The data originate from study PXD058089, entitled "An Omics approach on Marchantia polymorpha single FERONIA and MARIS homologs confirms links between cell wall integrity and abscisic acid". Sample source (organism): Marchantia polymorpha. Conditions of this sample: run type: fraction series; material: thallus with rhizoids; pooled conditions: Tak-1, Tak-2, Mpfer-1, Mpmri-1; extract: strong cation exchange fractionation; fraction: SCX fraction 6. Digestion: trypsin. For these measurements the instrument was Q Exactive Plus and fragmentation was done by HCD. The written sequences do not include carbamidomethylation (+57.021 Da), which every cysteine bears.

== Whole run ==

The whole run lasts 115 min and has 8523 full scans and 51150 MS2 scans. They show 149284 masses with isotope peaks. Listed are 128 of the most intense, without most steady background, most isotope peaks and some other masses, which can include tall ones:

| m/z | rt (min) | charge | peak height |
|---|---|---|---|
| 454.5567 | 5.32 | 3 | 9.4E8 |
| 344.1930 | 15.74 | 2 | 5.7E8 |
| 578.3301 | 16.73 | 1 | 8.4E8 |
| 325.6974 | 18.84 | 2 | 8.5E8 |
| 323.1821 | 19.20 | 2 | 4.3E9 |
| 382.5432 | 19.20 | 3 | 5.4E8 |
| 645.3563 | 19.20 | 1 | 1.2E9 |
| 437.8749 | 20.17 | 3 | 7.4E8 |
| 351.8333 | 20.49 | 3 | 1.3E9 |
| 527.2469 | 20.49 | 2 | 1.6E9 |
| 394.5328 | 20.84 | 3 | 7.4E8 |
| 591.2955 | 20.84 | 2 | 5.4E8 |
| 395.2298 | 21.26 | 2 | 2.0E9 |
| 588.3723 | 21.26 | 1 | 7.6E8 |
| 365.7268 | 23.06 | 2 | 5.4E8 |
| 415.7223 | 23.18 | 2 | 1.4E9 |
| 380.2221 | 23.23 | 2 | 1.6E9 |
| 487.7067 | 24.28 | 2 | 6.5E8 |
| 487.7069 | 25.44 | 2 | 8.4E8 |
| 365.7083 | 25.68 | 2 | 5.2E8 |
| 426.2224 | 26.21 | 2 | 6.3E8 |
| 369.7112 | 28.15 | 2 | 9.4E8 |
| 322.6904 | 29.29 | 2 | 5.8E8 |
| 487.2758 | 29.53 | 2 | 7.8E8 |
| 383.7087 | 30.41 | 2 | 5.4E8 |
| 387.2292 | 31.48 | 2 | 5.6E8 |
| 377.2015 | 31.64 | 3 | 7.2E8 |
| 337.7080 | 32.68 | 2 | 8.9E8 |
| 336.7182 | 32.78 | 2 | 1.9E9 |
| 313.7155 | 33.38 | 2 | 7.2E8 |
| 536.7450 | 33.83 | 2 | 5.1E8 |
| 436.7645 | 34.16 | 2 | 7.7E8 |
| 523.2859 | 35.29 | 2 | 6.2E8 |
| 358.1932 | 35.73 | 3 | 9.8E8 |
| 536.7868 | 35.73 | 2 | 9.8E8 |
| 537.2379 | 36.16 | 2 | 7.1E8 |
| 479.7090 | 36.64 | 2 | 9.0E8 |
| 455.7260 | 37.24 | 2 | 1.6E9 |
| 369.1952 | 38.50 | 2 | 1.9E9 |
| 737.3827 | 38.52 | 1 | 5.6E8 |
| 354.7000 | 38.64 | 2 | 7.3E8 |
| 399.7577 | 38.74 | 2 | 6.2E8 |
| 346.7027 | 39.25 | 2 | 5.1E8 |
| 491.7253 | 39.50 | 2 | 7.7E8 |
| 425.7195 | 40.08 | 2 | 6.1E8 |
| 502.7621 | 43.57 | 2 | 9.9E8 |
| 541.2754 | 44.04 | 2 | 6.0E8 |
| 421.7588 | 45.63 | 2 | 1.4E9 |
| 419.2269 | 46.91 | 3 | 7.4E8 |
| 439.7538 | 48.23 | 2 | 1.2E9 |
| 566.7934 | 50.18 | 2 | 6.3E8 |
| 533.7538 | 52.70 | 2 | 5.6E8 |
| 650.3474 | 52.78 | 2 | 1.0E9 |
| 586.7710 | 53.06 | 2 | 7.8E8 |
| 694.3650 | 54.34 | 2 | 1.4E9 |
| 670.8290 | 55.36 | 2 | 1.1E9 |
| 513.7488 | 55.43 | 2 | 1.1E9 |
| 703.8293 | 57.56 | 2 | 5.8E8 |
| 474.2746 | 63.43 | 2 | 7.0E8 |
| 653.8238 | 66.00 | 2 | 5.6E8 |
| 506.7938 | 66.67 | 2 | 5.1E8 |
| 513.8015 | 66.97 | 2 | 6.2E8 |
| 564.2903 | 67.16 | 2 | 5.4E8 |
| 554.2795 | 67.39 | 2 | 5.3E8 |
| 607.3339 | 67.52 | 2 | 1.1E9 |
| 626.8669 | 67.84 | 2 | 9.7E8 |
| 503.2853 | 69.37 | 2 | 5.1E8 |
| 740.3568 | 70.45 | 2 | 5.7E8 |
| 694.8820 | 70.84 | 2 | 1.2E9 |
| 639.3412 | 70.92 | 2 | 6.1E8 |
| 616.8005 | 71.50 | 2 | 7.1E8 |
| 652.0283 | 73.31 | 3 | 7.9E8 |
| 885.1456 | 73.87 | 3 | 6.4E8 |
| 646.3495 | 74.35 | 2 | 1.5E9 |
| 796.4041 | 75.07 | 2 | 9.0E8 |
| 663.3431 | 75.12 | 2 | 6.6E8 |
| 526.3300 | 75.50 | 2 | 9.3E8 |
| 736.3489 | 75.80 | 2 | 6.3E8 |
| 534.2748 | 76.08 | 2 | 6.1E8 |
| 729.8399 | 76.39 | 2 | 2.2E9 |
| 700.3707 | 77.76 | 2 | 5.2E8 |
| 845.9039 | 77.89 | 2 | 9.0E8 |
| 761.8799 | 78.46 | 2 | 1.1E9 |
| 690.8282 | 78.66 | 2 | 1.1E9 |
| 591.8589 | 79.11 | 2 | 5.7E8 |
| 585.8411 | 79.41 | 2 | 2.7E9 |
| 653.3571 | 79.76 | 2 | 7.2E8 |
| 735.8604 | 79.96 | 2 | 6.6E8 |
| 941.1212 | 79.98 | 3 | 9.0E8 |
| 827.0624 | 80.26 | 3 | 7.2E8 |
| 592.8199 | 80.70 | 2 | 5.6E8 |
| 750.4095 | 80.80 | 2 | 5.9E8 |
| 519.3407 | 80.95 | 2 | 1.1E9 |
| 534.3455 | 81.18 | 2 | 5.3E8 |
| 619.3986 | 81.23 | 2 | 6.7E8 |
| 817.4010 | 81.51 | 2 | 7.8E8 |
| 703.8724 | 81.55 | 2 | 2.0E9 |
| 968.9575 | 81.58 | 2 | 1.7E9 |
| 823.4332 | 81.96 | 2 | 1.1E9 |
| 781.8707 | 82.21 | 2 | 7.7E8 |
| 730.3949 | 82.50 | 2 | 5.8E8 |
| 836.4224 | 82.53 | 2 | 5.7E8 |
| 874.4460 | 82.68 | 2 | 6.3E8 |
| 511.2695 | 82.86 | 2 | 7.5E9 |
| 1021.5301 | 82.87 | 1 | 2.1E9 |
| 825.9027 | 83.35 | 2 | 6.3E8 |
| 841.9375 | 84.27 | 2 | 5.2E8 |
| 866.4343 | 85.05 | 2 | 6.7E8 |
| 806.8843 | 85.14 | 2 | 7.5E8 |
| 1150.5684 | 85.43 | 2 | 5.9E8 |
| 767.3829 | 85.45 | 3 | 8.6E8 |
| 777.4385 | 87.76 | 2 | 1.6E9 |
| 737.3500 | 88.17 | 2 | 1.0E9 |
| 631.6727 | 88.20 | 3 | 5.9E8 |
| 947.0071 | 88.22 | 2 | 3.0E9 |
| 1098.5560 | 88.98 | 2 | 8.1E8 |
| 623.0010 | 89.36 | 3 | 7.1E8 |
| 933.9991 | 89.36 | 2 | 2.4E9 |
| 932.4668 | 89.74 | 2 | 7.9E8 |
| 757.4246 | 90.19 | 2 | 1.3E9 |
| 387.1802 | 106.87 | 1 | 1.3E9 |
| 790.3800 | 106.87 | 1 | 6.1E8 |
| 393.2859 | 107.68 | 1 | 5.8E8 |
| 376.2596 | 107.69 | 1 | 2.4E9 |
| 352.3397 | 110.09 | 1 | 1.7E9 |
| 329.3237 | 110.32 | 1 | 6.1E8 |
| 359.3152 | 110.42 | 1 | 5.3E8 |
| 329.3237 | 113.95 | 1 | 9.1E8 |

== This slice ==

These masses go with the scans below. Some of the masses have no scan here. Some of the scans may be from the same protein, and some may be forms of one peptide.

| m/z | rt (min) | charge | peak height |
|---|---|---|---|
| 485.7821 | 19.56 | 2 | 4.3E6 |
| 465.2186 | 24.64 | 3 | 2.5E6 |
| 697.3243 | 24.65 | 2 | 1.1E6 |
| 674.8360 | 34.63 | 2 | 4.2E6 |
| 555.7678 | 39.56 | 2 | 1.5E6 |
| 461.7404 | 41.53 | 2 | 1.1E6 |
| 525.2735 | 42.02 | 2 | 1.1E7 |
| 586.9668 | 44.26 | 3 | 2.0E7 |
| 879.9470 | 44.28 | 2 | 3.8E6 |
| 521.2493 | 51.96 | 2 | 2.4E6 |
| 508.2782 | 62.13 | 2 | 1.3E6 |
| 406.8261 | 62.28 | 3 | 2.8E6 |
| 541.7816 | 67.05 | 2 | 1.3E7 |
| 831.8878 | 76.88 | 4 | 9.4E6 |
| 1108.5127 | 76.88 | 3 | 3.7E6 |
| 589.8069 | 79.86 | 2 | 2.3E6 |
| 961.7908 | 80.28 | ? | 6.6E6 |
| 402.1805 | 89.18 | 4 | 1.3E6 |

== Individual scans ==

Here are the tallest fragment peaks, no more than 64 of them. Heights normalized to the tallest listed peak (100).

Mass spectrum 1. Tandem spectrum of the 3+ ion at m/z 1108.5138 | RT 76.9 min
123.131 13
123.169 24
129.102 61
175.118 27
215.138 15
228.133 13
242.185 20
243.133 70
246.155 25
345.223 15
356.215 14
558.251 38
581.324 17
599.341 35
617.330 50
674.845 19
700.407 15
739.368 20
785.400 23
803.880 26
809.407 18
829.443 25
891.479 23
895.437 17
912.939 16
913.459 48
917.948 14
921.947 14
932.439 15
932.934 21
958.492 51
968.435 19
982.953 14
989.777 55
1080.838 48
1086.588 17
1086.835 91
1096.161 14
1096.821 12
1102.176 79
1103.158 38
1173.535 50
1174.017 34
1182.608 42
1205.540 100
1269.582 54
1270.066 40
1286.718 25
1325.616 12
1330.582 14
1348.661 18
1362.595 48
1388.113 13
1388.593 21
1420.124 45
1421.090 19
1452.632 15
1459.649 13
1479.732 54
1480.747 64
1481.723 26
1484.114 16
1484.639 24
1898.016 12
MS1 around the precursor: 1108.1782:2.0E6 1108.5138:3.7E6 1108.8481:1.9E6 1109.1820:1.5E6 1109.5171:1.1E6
First choice: ELIKDGEGAPSM[+15.9949]DELDEEDFKEEQNLVAR at M+1 (prob. 0.95)
From: Vacuolar protein sorting-associated protein 35 (Mp_3g20440, A0AAF6B2X3)
Fragment assignments: 175.118 y1; 215.138 a2; 228.133 internal NL; 242.185 internal IK; 243.133 b2; 246.155 y2; 345.223 y3; 356.215 b3; 581.324 b5-H2O; 599.341 b5; 617.330 y10 2+; 674.845 y11 2+; 700.407 y6; 739.368 y12 2+; 785.400 b7; 803.880 y13 2+; 829.443 y7; 895.437 b9-H2O; 913.459 b9; 917.948 y15 2+; 958.492 y8; 989.777 y26 3+; 1086.588 y9; 1102.176 precursor-H2O 3+; 1173.535 y20-CH4SO 2+; 1174.017 b21-H2O 2+; 1205.540 y20 2+; 1269.582 y22 2+; 1348.661 y11; 1362.595 y24 2+; 1388.113 y25-CH4SO 2+; 1420.124 y25 2+

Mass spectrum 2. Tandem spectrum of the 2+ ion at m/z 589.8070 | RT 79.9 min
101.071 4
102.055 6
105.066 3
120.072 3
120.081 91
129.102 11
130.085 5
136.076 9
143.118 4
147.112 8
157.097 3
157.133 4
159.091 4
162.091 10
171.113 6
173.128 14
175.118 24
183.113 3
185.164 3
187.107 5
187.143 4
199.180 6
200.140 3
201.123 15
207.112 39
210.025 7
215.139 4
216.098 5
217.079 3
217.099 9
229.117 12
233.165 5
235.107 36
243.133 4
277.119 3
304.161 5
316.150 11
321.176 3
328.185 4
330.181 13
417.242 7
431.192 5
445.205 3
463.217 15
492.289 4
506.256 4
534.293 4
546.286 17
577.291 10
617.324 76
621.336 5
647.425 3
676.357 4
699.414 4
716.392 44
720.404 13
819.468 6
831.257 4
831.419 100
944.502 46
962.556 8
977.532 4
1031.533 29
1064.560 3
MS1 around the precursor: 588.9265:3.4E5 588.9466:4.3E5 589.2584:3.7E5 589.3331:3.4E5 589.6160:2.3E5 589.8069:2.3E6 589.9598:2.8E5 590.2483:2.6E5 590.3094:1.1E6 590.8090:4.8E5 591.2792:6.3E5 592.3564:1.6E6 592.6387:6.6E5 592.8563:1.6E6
First choice: FSIDVAEIER (prob. 0.99)
From: t-SNARE coiled-coil homology domain-containing protein (AXG93_4625s1030, A0A176VTC6)
Fragment assignments: 102.055 immonium E; 120.081 immonium F; 143.118 internal VA-CO; 171.113 internal VA; 173.128 internal SI-CO; 175.118 y1; 183.113 internal SI-H2O; 201.123 internal SI; 207.112 a2; 215.139 internal EI-CO; 217.099 b2-H2O; 229.117 internal ID; 235.107 b2; 243.133 internal EI; 304.161 y2; 316.150 internal SID; 328.185 internal IDV; 330.181 b3-H2O; 417.242 y3; 445.205 b4-H2O; 463.217 b4; 546.286 y4; 617.324 y5; 716.392 y6; 831.419 y7; 944.502 y8; 1031.533 y9

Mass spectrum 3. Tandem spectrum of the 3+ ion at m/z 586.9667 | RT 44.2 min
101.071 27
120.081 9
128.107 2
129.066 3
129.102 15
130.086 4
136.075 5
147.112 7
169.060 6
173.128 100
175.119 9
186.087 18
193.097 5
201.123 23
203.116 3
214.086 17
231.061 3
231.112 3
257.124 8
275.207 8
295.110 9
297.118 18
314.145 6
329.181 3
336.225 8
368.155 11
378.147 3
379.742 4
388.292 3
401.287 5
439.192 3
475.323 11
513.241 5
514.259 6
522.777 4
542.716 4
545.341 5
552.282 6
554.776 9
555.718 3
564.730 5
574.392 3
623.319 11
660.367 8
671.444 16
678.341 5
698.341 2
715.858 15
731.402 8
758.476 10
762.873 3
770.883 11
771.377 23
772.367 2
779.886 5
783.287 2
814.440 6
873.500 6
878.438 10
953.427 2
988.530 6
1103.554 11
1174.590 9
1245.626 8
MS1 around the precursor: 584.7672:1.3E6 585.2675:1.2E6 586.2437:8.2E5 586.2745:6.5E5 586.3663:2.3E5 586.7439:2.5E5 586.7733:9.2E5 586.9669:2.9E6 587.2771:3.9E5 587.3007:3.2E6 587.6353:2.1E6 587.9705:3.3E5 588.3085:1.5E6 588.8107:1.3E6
First choice: SLQGQAADDDSPVSLKK (prob. 0.99)
From: Vacuolar protein sorting-associated protein 35 (Mp_3g20440, A0AAF6B2X3)
Fragment assignments: 101.071 immonium Q; 129.102 y1-H2O; 130.086 y1-NH3; 147.112 y1; 173.128 a2; 186.087 internal QG; 201.123 b2; 231.061 internal DD; 257.124 internal GQA; 275.207 y2; 314.145 internal QGQ; 329.181 b3; 336.225 y6 2+; 379.742 y7 2+; 388.292 y3; 475.323 y4; 514.259 b5; 552.282 y10 2+; 574.392 y5; 623.319 y12 2+; 671.444 y6; 678.341 y13-H2O 2+; 715.858 y14 2+; 758.476 y7; 770.883 y15-H2O 2+; 779.886 y15 2+; 873.500 y8; 988.530 y9; 1103.554 y10; 1174.590 y11; 1245.626 y12

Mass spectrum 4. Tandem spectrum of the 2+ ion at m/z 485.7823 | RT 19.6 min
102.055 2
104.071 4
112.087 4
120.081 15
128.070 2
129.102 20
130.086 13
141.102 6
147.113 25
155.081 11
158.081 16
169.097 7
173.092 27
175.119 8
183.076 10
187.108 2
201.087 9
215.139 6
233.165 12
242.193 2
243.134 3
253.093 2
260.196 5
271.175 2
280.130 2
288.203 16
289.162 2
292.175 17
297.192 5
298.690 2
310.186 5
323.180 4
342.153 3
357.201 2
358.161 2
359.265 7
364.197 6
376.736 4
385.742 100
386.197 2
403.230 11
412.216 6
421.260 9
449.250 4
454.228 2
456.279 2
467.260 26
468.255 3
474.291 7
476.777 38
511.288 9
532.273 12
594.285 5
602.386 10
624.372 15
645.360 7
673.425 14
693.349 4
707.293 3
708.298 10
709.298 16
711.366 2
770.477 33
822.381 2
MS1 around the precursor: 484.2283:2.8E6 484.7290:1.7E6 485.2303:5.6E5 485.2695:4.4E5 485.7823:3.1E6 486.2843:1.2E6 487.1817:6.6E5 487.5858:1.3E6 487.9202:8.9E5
First choice: EAPAKDVLK (prob. 0.99)
From: Vacuolar protein sorting-associated protein 35 (Mp_3g20440, A0AAF6B2X3)
Fragment assignments: 102.055 a1; 129.102 y1-H2O; 130.086 y1-NH3; 141.102 internal AP-CO; 147.113 y1; 169.097 internal AP; 173.092 a2; 183.076 b2-H2O; 201.087 b2; 260.196 y2; 280.130 b3-H2O; 297.192 internal PAK; 359.265 y3; 376.736 y7-H2O 2+; 385.742 y7 2+; 412.216 internal PAKD; 421.260 y8 2+; 456.279 y4-H2O; 474.291 y4; 476.777 precursor-H2O 2+; 511.288 internal PAKDV; 594.285 b6-H2O; 602.386 y5; 624.372 internal PAKDVL; 673.425 y6; 711.366 b7; 770.477 y7

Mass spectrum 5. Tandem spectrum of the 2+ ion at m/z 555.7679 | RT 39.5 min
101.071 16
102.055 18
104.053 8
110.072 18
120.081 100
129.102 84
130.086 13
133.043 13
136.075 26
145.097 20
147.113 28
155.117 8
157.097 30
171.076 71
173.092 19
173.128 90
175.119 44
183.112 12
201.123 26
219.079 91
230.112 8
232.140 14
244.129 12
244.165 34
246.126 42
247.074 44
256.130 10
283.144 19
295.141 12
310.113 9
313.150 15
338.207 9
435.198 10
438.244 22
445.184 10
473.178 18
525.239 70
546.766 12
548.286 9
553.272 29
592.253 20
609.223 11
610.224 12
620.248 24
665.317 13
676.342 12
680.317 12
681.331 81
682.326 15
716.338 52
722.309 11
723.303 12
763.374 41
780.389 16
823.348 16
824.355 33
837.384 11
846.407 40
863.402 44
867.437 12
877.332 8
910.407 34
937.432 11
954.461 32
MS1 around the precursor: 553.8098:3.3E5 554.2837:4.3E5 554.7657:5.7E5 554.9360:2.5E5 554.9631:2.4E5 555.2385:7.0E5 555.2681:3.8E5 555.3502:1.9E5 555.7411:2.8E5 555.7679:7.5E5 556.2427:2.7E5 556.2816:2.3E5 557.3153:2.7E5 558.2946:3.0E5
First choice: TVM[+15.9949]SQLMER (prob. 0.99)
From: Vacuolar protein sorting-associated protein 35 (Mp_3g20440, A0AAF6B2X3)
Fragment assignments: 101.071 immonium Q; 102.055 immonium E; 104.053 immonium M; 173.128 a2; 175.119 y1; 183.112 b2-H2O; 201.123 b2; 546.766 precursor-H2O 2+; 548.286 y4; 676.342 b6; 763.374 y6; 846.407 y7-CH4SO; 910.407 y7
Apparently also in the isolation window: DMFYDGHPK (2+, m/z 555.24): 147.113 y1; 244.165 y2; 247.074 b2; 438.244 y4; 553.272 y5; 716.338 y6; 863.402 y7

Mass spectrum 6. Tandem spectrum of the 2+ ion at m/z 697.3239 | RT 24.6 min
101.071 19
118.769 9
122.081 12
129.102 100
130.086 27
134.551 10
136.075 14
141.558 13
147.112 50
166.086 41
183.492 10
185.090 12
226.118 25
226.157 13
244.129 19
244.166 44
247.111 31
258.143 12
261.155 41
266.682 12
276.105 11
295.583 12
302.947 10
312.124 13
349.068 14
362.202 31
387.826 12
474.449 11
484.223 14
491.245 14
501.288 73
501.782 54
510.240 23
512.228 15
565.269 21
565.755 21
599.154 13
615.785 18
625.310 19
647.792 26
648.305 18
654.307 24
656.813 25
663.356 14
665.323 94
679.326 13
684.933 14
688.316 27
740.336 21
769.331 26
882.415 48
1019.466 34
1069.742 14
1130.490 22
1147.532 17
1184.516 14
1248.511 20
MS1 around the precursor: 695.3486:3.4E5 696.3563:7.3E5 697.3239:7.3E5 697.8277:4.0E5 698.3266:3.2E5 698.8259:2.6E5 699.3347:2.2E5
First choice: VM[+15.9949]QHLDYETNK (prob. 0.99)
From: Vacuolar protein sorting-associated protein 35 (Mp_3g20440, A0AAF6B2X3)
Fragment assignments: 101.071 immonium Q; 129.102 y1-H2O; 130.086 y1-NH3; 136.075 immonium Y; 147.112 y1; 244.129 y2-NH3; 247.111 b2; 261.155 y2; 362.202 y3; 491.245 y4; 510.240 y8 2+; 512.228 b4; 565.269 y9-H2O 2+; 565.755 y9-NH3 2+; 615.785 y10-CH4SO 2+; 625.310 b5; 647.792 y10 2+; 654.307 y5; 665.323 precursor-CH4SO 2+; 688.316 precursor-H2O 2+; 740.336 b6; 769.331 y6; 882.415 y7; 1019.466 y8; 1147.532 y9

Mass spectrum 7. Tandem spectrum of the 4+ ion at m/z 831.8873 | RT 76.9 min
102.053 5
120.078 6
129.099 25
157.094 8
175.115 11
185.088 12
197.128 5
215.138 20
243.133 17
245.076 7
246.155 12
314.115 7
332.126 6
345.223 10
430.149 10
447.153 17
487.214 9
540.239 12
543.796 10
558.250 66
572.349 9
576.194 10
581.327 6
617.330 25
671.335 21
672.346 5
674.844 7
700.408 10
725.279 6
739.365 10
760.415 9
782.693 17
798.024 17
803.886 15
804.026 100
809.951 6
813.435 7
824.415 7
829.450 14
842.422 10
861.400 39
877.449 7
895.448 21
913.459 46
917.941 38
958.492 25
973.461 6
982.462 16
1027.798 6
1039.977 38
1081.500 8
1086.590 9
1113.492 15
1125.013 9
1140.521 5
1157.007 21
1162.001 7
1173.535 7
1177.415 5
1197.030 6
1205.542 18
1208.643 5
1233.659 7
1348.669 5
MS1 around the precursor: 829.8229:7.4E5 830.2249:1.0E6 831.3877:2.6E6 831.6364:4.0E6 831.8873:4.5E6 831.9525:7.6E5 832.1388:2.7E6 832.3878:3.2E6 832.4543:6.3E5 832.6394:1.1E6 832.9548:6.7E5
First choice: ELIKDGEGAPSM[+15.9949]DELDEEDFKEEQNLVAR at M+2 (prob. 0.99)
From: Vacuolar protein sorting-associated protein 35 (Mp_3g20440, A0AAF6B2X3)
Fragment assignments: 102.053 a1; 120.078 immonium F; 215.138 a2; 243.133 b2; 245.076 internal DE; 246.155 y2; 314.115 internal PSM[+15.9949]-H2O; 332.126 internal PSM[+15.9949]; 345.223 y3; 447.153 internal PSM[+15.9949]D; 543.796 y9 2+; 572.349 y5; 576.194 internal PSM[+15.9949]DE; 581.327 b5-H2O; 617.330 y10 2+; 674.844 y11 2+; 700.408 y6; 739.365 y12 2+; 803.886 y13 2+; 804.026 y20 3+; 824.415 b8-H2O; 829.450 y7; 842.422 b8; 861.400 y14 2+; 895.448 b9-H2O; 913.459 b9; 917.941 y15 2+; 958.492 y8; 973.461 y16-H2O 2+; 982.462 y16 2+; 1039.977 y17 2+; 1081.500 y18-CH4SO 2+; 1086.590 y9; 1113.492 y18 2+; 1125.013 y19-CH4SO 2+; 1157.007 y19 2+; 1173.535 y20-CH4SO 2+; 1197.030 y20-NH3 2+; 1205.542 y20 2+; 1233.659 y10; 1348.669 y11

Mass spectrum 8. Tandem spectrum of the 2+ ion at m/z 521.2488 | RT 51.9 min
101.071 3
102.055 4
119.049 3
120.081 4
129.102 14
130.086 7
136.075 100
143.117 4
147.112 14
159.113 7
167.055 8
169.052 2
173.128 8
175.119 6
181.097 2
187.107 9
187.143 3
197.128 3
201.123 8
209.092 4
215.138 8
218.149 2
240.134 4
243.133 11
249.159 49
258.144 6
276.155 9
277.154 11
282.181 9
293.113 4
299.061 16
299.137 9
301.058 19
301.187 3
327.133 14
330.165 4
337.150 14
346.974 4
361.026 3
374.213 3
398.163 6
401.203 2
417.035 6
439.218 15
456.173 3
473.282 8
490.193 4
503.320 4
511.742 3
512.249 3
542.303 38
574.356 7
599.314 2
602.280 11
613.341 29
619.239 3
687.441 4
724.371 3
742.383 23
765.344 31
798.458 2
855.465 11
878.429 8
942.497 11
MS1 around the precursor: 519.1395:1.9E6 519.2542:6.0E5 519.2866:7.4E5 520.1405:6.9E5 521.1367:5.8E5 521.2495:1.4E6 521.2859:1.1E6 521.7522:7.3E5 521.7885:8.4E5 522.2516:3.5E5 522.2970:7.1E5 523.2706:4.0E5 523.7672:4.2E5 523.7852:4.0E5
First choice: YLYYYEK (prob. 0.99)
From: Vacuolar protein sorting-associated protein 35 (Mp_3g20440, A0AAF6B2X3)
Fragment assignments: 102.055 immonium E; 129.102 y1-H2O; 130.086 y1-NH3; 136.075 immonium Y; 147.112 y1; 249.159 a2; 258.144 y2-H2O; 276.155 y2; 277.154 b2; 293.113 internal YE; 299.137 internal YY-CO; 327.133 internal YY; 439.218 y3; 456.173 internal YYE; 490.193 internal YYY; 512.249 precursor-H2O 2+; 602.280 y4; 619.239 internal YYYE; 765.344 y5; 878.429 y6

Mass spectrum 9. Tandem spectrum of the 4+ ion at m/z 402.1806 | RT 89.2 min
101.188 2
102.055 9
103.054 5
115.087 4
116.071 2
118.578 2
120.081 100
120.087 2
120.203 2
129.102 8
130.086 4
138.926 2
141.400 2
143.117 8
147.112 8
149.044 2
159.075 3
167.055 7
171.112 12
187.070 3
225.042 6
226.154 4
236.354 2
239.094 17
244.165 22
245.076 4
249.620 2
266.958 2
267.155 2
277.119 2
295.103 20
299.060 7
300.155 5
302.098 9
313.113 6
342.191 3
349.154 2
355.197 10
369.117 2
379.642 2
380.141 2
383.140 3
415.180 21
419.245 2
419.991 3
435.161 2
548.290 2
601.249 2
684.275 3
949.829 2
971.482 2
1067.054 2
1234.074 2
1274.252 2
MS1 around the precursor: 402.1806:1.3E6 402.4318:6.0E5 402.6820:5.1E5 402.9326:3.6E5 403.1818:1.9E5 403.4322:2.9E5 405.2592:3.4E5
First choice: not identified

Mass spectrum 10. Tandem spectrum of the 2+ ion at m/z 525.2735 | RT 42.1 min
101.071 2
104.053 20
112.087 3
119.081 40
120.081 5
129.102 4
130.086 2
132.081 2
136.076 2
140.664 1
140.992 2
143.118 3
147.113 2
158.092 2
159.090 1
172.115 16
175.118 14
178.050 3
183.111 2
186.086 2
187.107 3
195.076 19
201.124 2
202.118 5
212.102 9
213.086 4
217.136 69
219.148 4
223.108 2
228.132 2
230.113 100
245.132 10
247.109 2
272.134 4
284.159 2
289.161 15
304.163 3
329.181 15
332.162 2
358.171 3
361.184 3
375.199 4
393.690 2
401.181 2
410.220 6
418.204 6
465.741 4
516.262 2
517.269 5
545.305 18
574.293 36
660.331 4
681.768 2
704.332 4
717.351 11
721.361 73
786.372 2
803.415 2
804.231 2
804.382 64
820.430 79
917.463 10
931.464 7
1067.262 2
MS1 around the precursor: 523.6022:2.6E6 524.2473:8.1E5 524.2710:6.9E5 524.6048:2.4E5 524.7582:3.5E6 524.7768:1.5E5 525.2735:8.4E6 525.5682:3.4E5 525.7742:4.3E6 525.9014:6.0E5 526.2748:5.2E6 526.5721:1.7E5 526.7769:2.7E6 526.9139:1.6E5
First choice: TQVFGVENR (prob. 0.99)
From: Vacuolar protein sorting-associated protein 35 (Mp_3g20440, A0AAF6B2X3)
Fragment assignments: 101.071 immonium Q; 112.087 immonium R-NH3; 120.081 immonium F; 158.092 y1-NH3; 175.118 y1; 202.118 a2; 212.102 b2-H2O; 213.086 b2-NH3; 228.132 internal QV; 230.113 b2; 272.134 y2-NH3; 289.161 y2; 329.181 b3; 361.184 y6 2+; 401.181 y3-NH3; 418.204 y3; 465.741 y8-H2O 2+; 516.262 precursor-H2O 2+; 517.269 y4; 574.293 y5; 704.332 y6-NH3; 721.361 y6; 820.430 y7; 931.464 y8-NH3
Apparently also in the isolation window: MLSGDGLAER (2+, m/z 524.76): 245.132 b2; 304.163 y2; 332.162 b3; 375.199 y3; 545.305 y5; 660.331 y6; 717.351 y7; 804.382 y8; 917.463 y9

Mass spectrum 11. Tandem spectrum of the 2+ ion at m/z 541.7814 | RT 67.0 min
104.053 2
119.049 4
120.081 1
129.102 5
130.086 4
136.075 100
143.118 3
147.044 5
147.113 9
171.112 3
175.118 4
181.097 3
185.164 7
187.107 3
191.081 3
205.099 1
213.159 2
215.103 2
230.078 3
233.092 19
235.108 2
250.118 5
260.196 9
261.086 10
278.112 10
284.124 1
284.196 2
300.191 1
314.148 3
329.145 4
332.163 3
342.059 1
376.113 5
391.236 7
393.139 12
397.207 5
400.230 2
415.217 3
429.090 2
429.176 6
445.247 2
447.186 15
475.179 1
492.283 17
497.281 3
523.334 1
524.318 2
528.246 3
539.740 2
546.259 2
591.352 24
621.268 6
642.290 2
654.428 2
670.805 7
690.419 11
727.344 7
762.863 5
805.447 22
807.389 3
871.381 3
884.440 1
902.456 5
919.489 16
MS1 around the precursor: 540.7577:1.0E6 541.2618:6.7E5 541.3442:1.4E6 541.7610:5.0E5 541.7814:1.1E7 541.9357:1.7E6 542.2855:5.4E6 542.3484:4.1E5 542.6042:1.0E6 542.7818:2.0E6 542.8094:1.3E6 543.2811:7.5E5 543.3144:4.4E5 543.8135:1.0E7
First choice: YNDVVTMLK (prob. 0.99)
From: Vacuolar protein sorting-associated protein 35 (Mp_3g20440, A0AAF6B2X3)
Fragment assignments: 104.053 immonium M; 129.102 y1-H2O; 130.086 y1-NH3; 136.075 immonium Y; 147.113 y1; 187.107 internal DV-CO; 215.103 internal DV; 230.078 internal ND; 250.118 a2; 260.196 y2; 261.086 b2-NH3; 278.112 b2; 300.191 internal VVT; 329.145 internal NDV; 332.163 internal VTM; 376.113 b3-NH3; 391.236 y3; 393.139 b3; 415.217 internal DVVT; 445.247 internal VTML; 475.179 b4-NH3; 492.283 y4; 591.352 y5; 690.419 y6; 805.447 y7; 902.456 y8-NH3; 919.489 y8

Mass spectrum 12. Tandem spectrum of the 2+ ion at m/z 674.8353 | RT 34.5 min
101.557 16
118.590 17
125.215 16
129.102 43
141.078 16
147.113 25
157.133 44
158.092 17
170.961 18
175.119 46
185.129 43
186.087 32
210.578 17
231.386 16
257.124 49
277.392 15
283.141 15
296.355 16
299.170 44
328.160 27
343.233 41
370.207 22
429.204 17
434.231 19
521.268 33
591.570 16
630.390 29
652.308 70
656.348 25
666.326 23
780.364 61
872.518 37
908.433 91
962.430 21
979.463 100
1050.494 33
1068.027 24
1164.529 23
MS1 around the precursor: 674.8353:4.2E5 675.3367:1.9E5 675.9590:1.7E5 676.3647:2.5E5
First choice: IANAAQQMSSATR (prob. 0.99)
From: Vacuolar protein sorting-associated protein 35 (Mp_3g20440, A0AAF6B2X3)
Fragment assignments: 157.133 a2; 158.092 y1-NH3; 175.119 y1; 185.129 b2; 186.087 internal AN; 257.124 internal QQ; 299.170 b3; 328.160 internal AQQ; 370.207 b4; 434.231 y4; 521.268 y5; 652.308 y6; 666.326 precursor-NH3 2+; 780.364 y7; 908.433 y8; 962.430 y9-NH3; 979.463 y9; 1050.494 y10; 1164.529 y11

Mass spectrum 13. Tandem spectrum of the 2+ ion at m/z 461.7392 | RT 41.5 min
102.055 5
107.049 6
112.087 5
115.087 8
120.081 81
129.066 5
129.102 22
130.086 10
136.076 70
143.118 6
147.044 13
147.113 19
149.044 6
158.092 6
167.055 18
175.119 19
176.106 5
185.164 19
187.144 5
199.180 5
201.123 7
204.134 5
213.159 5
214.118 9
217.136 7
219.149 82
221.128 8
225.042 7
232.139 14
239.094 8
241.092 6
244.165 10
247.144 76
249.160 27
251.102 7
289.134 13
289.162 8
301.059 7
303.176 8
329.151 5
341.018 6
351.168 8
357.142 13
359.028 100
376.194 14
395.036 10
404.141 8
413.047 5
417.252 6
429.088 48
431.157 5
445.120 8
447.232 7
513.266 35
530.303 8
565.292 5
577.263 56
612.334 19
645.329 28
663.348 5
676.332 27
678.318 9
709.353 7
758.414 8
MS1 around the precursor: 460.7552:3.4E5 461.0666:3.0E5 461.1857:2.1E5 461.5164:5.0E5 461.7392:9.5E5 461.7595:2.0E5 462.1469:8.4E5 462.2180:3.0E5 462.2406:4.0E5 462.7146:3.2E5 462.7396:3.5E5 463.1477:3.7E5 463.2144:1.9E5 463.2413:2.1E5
First choice: FVVPEGM[+15.9949]K (prob. 0.98)
From: DNA-directed RNA polymerase RBP11-like dimerisation domain-containing protein (AXG93_1847s1250, A0A176VFI8)
Fragment assignments: 102.055 immonium E; 120.081 immonium F; 129.102 y1-H2O; 130.086 y1-NH3; 147.113 y1; 219.149 a2; 247.144 b2; 289.134 y5 2+; 351.168 y3; 431.157 internal PEGM[+15.9949]; 513.266 y5-CH4SO; 577.263 y5; 612.334 y6-CH4SO; 676.332 y6
Apparently also in the isolation window: YLDNIGAR (2+, m/z 461.24): 175.119 y1; 303.176 y3; 530.303 y5; 645.329 y6; 758.414 y7

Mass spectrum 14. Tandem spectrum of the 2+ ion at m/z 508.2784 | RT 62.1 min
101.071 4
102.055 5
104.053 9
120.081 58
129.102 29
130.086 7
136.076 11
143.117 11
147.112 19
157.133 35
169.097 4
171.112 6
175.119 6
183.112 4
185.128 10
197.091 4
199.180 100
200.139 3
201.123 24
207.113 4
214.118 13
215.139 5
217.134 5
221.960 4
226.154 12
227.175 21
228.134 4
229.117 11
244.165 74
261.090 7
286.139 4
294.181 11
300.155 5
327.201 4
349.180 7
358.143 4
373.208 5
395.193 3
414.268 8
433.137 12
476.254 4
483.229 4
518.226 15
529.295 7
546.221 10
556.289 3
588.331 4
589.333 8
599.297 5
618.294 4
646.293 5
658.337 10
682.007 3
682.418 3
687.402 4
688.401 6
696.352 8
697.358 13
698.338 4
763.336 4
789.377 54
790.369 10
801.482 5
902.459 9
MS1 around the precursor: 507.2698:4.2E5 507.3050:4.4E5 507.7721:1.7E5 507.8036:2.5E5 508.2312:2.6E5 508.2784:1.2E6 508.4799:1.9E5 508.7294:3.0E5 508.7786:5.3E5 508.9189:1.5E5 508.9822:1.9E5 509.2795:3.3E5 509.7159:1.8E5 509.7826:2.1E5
First choice: LIMEDGIPK (prob. 0.99)
From: Plastid division protein PDV2 (Mp_1g19910, A0AAF6AS30)
Fragment assignments: 102.055 immonium E; 104.053 immonium M; 129.102 y1-H2O; 130.086 y1-NH3; 143.117 internal GI-CO; 147.112 y1; 171.112 internal GI; 199.180 a2; 226.154 y2-H2O; 227.175 b2; 244.165 y2; 261.090 internal ME; 286.139 internal DGI; 395.193 y7 2+; 414.268 y4; 433.137 internal MEDG; 529.295 y5; 658.337 y6; 789.377 y7; 902.459 y8

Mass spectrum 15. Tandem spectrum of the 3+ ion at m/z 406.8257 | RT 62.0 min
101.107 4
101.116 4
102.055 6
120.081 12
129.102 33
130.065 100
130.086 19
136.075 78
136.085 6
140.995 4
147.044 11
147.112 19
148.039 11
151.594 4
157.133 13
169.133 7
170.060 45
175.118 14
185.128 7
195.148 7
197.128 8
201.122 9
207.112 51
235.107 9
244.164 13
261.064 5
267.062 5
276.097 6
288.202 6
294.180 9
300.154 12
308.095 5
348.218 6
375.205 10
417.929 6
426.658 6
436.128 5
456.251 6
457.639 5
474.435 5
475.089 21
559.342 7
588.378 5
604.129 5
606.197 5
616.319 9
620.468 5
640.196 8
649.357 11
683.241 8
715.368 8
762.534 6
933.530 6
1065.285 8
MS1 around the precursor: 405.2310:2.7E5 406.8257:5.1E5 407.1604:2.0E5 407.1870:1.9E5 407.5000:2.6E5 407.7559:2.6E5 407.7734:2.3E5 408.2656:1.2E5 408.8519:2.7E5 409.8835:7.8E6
First choice: unidentified

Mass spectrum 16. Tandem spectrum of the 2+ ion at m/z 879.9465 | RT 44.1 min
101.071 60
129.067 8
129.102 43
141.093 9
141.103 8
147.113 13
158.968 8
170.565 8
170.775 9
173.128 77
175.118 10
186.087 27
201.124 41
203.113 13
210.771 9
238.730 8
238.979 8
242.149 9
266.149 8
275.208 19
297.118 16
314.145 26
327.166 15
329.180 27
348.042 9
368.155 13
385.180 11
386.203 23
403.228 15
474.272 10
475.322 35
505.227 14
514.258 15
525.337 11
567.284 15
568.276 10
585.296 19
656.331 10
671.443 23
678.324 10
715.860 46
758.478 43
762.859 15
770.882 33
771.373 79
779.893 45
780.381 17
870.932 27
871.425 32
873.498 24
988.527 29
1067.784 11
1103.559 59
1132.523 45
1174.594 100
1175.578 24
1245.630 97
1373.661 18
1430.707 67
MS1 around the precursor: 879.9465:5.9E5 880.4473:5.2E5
The same neutral mass as scan 3, in a different charge state and at about the same time. The peaks in common include scan 3's y7, y8, y9, y10, y11, y12, y14 2+ and y15 2+.
First choice: SLQGQAADDDSPVSLKK (prob. 0.99)
From: Vacuolar protein sorting-associated protein 35 (Mp_3g20440, A0AAF6B2X3)
Fragment assignments: 101.071 immonium Q; 129.102 y1-H2O; 147.113 y1; 173.128 a2; 186.087 internal QG; 201.124 b2; 242.149 internal LQ; 275.208 y2; 314.145 internal QGQ; 329.180 b3; 385.180 internal QGQA; 386.203 b4; 475.322 y4; 514.258 b5; 525.337 internal PVSLK; 567.284 b6-H2O; 568.276 b6-NH3; 585.296 b6; 656.331 b7; 671.443 y6; 715.860 y14 2+; 758.478 y7; 770.882 y15-H2O 2+; 771.373 b8; 779.893 y15 2+; 870.932 precursor-H2O 2+; 871.425 precursor-NH3 2+; 873.498 y8; 988.527 y9; 1103.559 y10; 1174.594 y11; 1245.630 y12; 1430.707 y14

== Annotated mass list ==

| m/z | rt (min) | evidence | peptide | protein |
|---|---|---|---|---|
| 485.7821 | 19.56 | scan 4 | EAPAKDVLK | Vacuolar protein sorting-associated protein 35 (A0AAF6B2X3) |
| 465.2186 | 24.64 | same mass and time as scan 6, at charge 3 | VM[+15.9949]QHLDYETNK | Vacuolar protein sorting-associated protein 35 (A0AAF6B2X3) |
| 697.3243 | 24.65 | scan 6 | VM[+15.9949]QHLDYETNK | Vacuolar protein sorting-associated protein 35 (A0AAF6B2X3) |
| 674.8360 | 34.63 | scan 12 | IANAAQQMSSATR | Vacuolar protein sorting-associated protein 35 (A0AAF6B2X3) |
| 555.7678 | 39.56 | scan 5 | TVM[+15.9949]SQLMER | Vacuolar protein sorting-associated protein 35 (A0AAF6B2X3) |
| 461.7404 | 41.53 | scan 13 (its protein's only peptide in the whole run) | FVVPEGM[+15.9949]K | DNA-directed RNA polymerase RBP11-like dimerisation domain-containing protein (A0A176VFI8) (rests on one peptide) |
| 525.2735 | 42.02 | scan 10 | TQVFGVENR | Vacuolar protein sorting-associated protein 35 (A0AAF6B2X3) |
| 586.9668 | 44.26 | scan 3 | SLQGQAADDDSPVSLKK | Vacuolar protein sorting-associated protein 35 (A0AAF6B2X3) |
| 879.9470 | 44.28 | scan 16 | SLQGQAADDDSPVSLKK | Vacuolar protein sorting-associated protein 35 (A0AAF6B2X3) |
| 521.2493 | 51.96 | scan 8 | YLYYYEK | Vacuolar protein sorting-associated protein 35 (A0AAF6B2X3) |
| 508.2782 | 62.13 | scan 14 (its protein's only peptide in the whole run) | LIMEDGIPK | Plastid division protein PDV2 (A0AAF6AS30) (rests on one peptide) |
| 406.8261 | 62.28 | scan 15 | no label | - |
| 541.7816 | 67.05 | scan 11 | YNDVVTMLK | Vacuolar protein sorting-associated protein 35 (A0AAF6B2X3) |
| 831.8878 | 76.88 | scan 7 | ELIKDGEGAPSM[+15.9949]DELDEEDFKEEQNLVAR at M+2 | Vacuolar protein sorting-associated protein 35 (A0AAF6B2X3) |
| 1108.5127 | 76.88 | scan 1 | ELIKDGEGAPSM[+15.9949]DELDEEDFKEEQNLVAR at M+1 | Vacuolar protein sorting-associated protein 35 (A0AAF6B2X3) |
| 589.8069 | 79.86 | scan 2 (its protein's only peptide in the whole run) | FSIDVAEIER | t-SNARE coiled-coil homology domain-containing protein (A0A176VTC6) (rests on one peptide) |
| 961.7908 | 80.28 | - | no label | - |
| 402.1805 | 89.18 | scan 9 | no label | - |

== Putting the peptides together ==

- Scans 1, 3, 4, 5, 6, 7, 8, 10, 11, 12 and 16: 9 peptides of Vacuolar protein sorting-associated protein 35 (Mp_3g20440, A0AAF6B2X3). These scans cover residues 125-133, 298-306, 408-416, 423-433, 465-493, 542-558, 634-642, 697-709 and 725-731 of its 793 residues.